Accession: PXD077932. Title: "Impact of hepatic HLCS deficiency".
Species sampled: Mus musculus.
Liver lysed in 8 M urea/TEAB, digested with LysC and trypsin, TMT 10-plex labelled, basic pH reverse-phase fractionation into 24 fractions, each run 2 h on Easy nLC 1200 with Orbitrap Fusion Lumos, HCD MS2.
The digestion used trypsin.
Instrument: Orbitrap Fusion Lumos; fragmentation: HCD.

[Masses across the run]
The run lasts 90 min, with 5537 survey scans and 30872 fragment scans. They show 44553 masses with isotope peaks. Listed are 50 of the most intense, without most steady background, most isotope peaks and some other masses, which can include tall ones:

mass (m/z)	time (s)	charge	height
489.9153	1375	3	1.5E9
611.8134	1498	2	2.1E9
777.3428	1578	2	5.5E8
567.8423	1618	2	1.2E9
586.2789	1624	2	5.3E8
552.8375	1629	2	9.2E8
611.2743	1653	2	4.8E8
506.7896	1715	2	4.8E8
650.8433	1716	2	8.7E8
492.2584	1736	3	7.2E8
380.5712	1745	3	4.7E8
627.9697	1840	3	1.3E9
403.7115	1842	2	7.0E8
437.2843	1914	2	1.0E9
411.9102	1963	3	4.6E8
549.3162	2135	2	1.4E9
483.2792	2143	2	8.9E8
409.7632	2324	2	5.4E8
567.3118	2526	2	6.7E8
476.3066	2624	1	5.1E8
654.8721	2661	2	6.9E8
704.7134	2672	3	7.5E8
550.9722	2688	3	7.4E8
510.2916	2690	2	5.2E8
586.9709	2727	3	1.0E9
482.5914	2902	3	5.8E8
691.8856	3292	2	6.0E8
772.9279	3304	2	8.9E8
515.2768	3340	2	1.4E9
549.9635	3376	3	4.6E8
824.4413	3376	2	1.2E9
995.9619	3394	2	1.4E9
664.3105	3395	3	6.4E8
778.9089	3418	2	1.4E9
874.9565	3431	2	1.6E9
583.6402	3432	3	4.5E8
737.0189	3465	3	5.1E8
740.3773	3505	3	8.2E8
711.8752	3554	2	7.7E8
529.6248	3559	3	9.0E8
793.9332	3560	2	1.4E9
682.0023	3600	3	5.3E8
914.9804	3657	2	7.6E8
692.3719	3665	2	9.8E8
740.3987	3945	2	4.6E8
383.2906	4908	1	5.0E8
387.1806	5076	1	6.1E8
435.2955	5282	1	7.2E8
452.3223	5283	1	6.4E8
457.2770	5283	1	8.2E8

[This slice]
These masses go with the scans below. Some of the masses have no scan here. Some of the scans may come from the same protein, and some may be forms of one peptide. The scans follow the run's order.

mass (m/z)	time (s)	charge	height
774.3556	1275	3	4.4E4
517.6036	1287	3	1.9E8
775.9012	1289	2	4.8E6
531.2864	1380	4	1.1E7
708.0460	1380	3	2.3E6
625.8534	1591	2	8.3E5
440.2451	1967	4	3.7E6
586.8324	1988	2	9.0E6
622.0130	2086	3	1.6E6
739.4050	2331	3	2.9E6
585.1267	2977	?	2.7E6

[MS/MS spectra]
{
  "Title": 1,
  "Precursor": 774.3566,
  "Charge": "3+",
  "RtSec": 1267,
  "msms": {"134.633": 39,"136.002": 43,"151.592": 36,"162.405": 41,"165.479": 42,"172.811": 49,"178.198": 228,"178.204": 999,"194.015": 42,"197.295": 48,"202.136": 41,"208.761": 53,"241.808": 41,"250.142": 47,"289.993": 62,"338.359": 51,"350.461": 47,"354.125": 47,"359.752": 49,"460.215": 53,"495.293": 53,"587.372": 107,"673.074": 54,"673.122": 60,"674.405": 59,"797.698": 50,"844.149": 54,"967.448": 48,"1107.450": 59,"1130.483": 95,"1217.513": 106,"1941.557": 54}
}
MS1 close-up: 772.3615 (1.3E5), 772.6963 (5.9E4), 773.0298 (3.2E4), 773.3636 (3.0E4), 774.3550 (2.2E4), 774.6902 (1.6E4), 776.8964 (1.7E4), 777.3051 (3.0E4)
Call: none found

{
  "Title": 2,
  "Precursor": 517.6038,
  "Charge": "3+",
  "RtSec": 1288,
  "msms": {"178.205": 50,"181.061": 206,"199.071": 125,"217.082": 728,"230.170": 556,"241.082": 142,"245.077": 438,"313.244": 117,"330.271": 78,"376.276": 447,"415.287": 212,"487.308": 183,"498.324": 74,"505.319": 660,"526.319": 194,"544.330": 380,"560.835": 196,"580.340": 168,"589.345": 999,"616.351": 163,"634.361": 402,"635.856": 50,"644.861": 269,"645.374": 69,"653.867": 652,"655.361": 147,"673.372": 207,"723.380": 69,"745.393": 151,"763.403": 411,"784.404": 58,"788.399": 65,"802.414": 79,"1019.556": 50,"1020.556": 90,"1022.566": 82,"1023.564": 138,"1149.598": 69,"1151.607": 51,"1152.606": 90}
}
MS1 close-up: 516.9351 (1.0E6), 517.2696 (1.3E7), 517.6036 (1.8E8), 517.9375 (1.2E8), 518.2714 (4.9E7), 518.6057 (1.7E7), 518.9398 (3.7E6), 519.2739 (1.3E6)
Call: DEEGK(tmt)EEEK(tmt)
How sure: 99%
Also possible: nothing close
Source protein: Calnexin (Canx, P35564)
Annotation: 376.276 = y1 +K(tmt) | 505.319 = y2 +E | 634.361 = y3 +E | 763.403 = y4 +E | 560.835 = y5++ +K(tmt) | 589.345 = y6++ +G | 653.867 = y7++ +E | 245.077 = b2 +DE | 788.399 = b5 +EGK(tmt) | 487.308 = y2-H2O | 616.351 = y3-H2O | 745.393 = y4-H2O | 580.340 = y6-H2O++ | 644.861 = y7-H2O++ | 217.082 = a2 | 415.287 = int. GK(tmt) | 526.319 = int. EGK(tmt)-H2O | 544.330 = int. EGK(tmt) | 673.372 = int. EEGK(tmt) | 230.170 = tag ion

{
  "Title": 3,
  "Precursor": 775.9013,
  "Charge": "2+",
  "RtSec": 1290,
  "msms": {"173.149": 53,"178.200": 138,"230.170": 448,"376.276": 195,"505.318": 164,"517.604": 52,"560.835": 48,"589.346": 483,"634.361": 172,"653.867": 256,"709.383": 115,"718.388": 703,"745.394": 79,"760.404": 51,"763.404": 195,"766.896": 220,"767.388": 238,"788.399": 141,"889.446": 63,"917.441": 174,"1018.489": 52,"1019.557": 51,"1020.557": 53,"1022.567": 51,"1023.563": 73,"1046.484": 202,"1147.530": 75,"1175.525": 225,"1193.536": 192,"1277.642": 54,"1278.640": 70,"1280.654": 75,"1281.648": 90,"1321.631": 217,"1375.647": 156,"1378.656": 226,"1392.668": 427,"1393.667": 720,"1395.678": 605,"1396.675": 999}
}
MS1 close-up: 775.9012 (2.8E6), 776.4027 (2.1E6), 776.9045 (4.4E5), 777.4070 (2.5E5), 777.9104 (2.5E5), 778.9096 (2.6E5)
The same neutral mass as scan 2, in a different charge state and at about the same time. Shared peaks include scan 2's b5, y1, y2, y3, y4, y5++, y6++ and y7++.
Call: DEEGK(tmt)EEEK(tmt)
How sure: 99%
Also possible: nothing close
Source protein: Calnexin (Canx, P35564)
Annotation: 376.276 = y1 +K(tmt) | 505.318 = y2 +E | 634.361 = y3 +E | 763.404 = y4 +E | 560.835 = y5++ +K(tmt) | 589.346 = y6++ +G | 653.867 = y7++ +E | 718.388 = y8++ +E | 788.399 = b5 | 917.441 = b6 +E | 1046.484 = b7 +E | 1175.525 = b8 +E | 745.394 = y4-H2O | 709.383 = y8-H2O++ | 760.404 = a5 | 889.446 = a6 | 1018.489 = a7 | 1147.530 = a8 | 766.896 = precursor-H2O++ | 767.388 = precursor-NH3++ | 230.170 = tag ion

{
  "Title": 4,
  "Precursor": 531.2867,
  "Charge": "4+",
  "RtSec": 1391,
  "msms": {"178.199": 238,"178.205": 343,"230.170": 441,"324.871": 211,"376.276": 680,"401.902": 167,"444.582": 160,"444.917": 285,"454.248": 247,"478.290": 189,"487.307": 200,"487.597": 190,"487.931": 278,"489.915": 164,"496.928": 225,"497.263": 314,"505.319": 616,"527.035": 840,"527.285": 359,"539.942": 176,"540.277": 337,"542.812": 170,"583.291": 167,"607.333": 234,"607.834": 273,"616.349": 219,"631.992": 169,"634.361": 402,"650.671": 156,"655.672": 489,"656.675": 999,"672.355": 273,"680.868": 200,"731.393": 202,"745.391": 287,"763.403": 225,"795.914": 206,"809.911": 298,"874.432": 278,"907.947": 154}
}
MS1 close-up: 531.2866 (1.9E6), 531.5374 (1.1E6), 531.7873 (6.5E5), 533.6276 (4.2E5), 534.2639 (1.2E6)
Call: (tmt)-NK(tmt)RDEEEEEEK(tmt)
How sure: 99%
Also possible: nothing close
Source protein: Calnexin (Canx, P35564)
Annotation: 376.276 = y1 +K(tmt) | 505.319 = y2 +E | 634.361 = y3 +E | 763.403 = y4 +E | 324.871 = b4+++ | 496.928 = b8+++ | 539.942 = b9+++ +E | 487.307 = y2-H2O | 616.349 = y3-H2O | 745.391 = y4-H2O | 874.432 = y5-H2O | 478.290 = b4-NH3++ | 542.812 = b5-NH3++ | 607.333 = b6-NH3++ | 527.035 = precursor-NH3++++ | 230.170 = tag ion | 497.263 = b8+++ isotope | 527.285 = precursor-NH3++++ isotope | 540.277 = b9+++ isotope | 607.834 = b6-NH3++ isotope

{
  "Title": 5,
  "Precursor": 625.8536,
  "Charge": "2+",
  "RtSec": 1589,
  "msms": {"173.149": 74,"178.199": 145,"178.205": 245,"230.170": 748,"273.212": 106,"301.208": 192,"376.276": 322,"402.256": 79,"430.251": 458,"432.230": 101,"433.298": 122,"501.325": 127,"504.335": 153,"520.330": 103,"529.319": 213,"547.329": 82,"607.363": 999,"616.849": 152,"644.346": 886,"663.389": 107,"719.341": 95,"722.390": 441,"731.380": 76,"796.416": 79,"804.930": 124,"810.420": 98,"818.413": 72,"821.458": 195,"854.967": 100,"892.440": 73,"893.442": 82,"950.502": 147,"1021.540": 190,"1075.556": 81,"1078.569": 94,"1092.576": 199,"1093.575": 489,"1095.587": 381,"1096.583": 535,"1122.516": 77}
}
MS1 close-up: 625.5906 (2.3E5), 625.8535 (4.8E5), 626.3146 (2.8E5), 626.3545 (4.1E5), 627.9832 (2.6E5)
Call: (tmt)-AEVN(deam)SSGK(tmt)
How sure: 99%
Also possible: nothing close
Source protein: Ubiquitin-conjugating enzyme E2 J1 (Ube2j1, Q9JJZ4)
Annotation: 376.276 = y1 +K(tmt) | 433.298 = y2 +G | 520.330 = y3 +S | 607.363 = y4 +S | 722.390 = y5 +N(deam) | 821.458 = y6 +V | 950.502 = y7 +E | 301.208 = b1 +(tmt)-A | 430.251 = b2 +E | 529.319 = b3 +V | 644.346 = b4 +N(deam) | 731.380 = b5 +S | 818.413 = b6 +S | 273.212 = a1 | 402.256 = a2 | 501.325 = a3 | 616.849 = precursor-H2O++ | 230.170 = tag ion

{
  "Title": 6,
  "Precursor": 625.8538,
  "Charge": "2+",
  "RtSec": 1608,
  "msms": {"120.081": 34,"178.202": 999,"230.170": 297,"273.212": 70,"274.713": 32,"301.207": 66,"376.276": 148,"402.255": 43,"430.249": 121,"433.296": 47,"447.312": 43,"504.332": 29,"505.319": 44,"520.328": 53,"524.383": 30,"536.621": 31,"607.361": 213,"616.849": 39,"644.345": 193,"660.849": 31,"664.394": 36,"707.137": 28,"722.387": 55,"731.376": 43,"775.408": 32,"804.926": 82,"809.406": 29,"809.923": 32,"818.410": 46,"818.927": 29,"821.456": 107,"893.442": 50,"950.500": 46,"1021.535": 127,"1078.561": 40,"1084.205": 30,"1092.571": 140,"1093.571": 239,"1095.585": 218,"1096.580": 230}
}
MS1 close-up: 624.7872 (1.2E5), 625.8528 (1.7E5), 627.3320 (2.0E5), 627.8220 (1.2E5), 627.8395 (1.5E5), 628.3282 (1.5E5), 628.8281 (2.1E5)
The same precursor as scan 5 and at about the same time. The peaks in common include that scan's b6, y1, y2, y3, y4, y5, y6 and y7.
Call: (tmt)-AEVN(deam)SSGK(tmt)
How sure: 99%
Also possible: nothing close
Source protein: Ubiquitin-conjugating enzyme E2 J1 (Ube2j1, Q9JJZ4)
Annotation: 376.276 = y1 +K(tmt) | 433.296 = y2 +G | 520.328 = y3 +S | 607.361 = y4 +S | 722.387 = y5 +N(deam) | 821.456 = y6 +V | 950.500 = y7 +E | 301.207 = b1 +(tmt)-A | 430.249 = b2 +E | 644.345 = b4 +VN(deam) | 731.376 = b5 +S | 818.410 = b6 +S | 273.212 = a1 | 402.255 = a2 | 616.849 = precursor-H2O++ | 230.170 = tag ion

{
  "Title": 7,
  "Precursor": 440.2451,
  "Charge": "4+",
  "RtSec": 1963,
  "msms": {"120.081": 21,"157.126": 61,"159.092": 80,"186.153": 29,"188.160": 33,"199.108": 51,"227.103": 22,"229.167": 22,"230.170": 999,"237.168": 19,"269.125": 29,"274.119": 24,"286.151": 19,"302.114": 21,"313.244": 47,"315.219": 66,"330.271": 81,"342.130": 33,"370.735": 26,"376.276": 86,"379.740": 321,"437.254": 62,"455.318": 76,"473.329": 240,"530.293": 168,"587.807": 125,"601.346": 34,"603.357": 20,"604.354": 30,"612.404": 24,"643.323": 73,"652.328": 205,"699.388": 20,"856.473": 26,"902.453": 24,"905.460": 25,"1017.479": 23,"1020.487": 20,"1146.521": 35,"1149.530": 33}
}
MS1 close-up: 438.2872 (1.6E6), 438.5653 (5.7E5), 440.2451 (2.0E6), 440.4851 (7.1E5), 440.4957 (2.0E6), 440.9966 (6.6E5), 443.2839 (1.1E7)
Call: K(tmt)PEDWDERPK(tmt)
How sure: 99%
Also possible: nothing close
Source protein: Calnexin (Canx, P35564)
Annotation: 376.276 = y1 +K(tmt) | 473.329 = y2 +P | 237.168 = y2++ | 315.219 = y3++ +R | 379.740 = y4++ +E | 437.254 = y5++ +D | 530.293 = y6++ +W | 587.807 = y7++ +D | 652.328 = y8++ +E | 455.318 = b2 +K(tmt)P | 699.388 = b4 +ED | 643.323 = b8++ | 612.404 = y3-NH3 | 370.735 = y4-H2O++ | 856.473 = y5-NH3 | 330.271 = a1 | 199.108 = int. PE-CO | 227.103 = int. PE | 274.119 = int. DW-CO | 286.151 = int. ER | 302.114 = int. DW | 342.130 = int. PED | 159.092 = W immonium | 230.170 = tag ion

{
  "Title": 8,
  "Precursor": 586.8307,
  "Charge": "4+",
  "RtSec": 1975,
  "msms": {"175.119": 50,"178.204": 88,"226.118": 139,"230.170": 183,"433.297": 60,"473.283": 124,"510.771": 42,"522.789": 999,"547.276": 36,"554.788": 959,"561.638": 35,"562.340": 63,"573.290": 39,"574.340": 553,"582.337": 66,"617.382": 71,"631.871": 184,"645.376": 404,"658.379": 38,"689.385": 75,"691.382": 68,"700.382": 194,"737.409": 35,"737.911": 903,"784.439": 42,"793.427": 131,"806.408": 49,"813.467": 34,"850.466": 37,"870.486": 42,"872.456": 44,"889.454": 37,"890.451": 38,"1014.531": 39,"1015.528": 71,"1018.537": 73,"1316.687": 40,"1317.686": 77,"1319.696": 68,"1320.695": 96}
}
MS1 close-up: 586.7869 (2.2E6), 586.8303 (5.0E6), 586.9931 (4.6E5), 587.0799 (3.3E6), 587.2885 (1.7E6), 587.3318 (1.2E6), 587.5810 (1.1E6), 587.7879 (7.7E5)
Call: K(tmt)TDAPQPDVK(tmt)DEEGK(tmt)
How sure: 99%
Also possible: nothing close
Source protein: Calnexin (Canx, P35564)
Annotation: 433.297 = y2 +GK(tmt) | 562.340 = y3 +E | 691.382 = y4 +E | 806.408 = y5 +D | 582.337 = y6++ +K(tmt) | 631.871 = y7++ +V | 689.385 = y8++ +D | 737.911 = y9++ +P | 850.466 = y11++ +PQ | 574.340 = b3 +K(tmt)TD | 645.376 = b4 +A | 870.486 = b6 +PQ | 793.427 = y10-NH3++ | 617.382 = a4 | 226.118 = int. PQ | 784.439 = int. PDVK(tmt)D | 230.170 = tag ion

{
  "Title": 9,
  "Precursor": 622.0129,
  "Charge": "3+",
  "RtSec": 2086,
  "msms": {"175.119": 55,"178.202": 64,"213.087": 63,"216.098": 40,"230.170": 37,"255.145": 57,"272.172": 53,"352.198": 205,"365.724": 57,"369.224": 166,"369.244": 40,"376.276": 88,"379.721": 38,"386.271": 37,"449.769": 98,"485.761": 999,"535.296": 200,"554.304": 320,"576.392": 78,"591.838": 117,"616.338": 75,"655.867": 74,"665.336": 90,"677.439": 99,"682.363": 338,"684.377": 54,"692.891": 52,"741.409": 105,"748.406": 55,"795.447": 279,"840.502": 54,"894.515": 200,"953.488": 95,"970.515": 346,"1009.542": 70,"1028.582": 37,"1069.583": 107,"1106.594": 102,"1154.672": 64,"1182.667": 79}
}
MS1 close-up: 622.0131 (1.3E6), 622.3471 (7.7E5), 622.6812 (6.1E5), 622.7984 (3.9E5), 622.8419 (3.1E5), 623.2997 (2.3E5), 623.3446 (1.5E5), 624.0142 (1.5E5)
Call: (tmt)-RPSTSPDVLQGQPPR
How sure: 99%
Also possible: nothing close
Source protein: Ubiquitin-conjugating enzyme E2 J1 (Ube2j1, Q9JJZ4)
Annotation: 175.119 = y1 +R | 272.172 = y2 +P | 369.224 = y3 +P | 554.304 = y5 +GQ | 682.363 = y6 +Q | 795.447 = y7 +L | 894.515 = y8 +V | 1009.542 = y9 +D | 1106.594 = y10 +P | 386.271 = b1 +(tmt)-R | 379.721 = b5++ | 970.515 = b7 +PD | 485.761 = b7++ | 1069.583 = b8 +V | 535.296 = b8++ | 1182.667 = b9 +L | 591.838 = b9++ | 655.867 = b10++ +Q | 684.377 = b11++ +G | 748.406 = b12++ +Q | 255.145 = y2-NH3 | 352.198 = y3-NH3 | 665.336 = y6-NH3 | 741.409 = b5-NH3 | 953.488 = b7-NH3 | 1154.672 = a9 | 616.338 = precursor-NH3+++ | 213.087 = int. PD | 230.170 = tag ion

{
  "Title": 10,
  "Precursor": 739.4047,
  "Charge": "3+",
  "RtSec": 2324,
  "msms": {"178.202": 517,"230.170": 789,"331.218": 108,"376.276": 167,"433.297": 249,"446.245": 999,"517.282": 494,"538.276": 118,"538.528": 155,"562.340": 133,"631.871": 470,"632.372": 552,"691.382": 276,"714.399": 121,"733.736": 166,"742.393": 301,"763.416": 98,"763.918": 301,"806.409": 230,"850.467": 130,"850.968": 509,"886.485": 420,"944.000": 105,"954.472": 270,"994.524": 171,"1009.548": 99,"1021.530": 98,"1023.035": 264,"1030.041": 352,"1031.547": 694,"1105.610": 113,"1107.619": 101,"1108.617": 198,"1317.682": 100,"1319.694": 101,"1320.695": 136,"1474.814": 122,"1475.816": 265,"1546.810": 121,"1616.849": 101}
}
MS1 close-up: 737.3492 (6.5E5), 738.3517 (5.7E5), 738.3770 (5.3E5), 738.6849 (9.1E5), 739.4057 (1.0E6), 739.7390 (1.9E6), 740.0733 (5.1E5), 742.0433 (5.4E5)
Against scan 8, the neutral mass is about 128.10 Da lighter. The peaks in common include scan 8's y2, y3, y4, y5, y7++ and y11++. Moved by the same mass: that scan's b3 to 446.245 (b2 here), b4 to 517.282 (b3 here), b6 to 742.393 (b5 here).
Call: (tmt)-TDAPQPDVK(tmt)DEEGK(tmt)
How sure: 99%
Also possible: nothing close
Source protein: Calnexin (Canx, P35564)
Annotation: 376.276 = y1 +K(tmt) | 433.297 = y2 +G | 562.340 = y3 +E | 691.382 = y4 +E | 806.409 = y5 +D | 631.871 = y7++ +VK(tmt) | 1474.814 = y9 +PD | 850.467 = y11++ +PQ | 331.218 = b1 +(tmt)-T | 446.245 = b2 +D | 517.282 = b3 +A | 742.393 = b5 +PQ | 954.472 = b7 +PD | 763.416 = b10++ +VK(tmt)D | 714.399 = a5 | 733.736 = precursor-NH3+++ | 230.170 = tag ion | 632.372 = y7++ isotope

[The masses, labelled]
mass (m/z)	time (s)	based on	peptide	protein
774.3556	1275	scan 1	no label	-
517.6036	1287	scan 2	DEEGK(tmt)EEEK(tmt)	Canx
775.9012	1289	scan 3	DEEGK(tmt)EEEK(tmt)	Canx
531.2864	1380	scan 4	(tmt)-NK(tmt)RDEEEEEEK(tmt)	Canx
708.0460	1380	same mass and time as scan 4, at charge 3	(tmt)-NK(tmt)RDEEEEEEK(tmt)	Canx
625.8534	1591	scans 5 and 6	(tmt)-AEVN(deam)SSGK(tmt)	Ube2j1
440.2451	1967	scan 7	K(tmt)PEDWDERPK(tmt)	Canx
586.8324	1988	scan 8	K(tmt)TDAPQPDVK(tmt)DEEGK(tmt)	Canx
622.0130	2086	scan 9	(tmt)-RPSTSPDVLQGQPPR	Ube2j1
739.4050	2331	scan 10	(tmt)-TDAPQPDVK(tmt)DEEGK(tmt)	Canx
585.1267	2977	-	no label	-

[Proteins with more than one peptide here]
- Scans 2, 3, 4, 7, 8 and 10: 5 peptides of Calnexin (Canx, P35564). These scans cover residues 284-293 and 517-546 of its 591 residues.
- Scans 5, 6 and 9: 2 peptides of Ubiquitin-conjugating enzyme E2 J1 (Ube2j1, Q9JJZ4). These scans cover residues 187-194 and 264-278 of its 318 residues.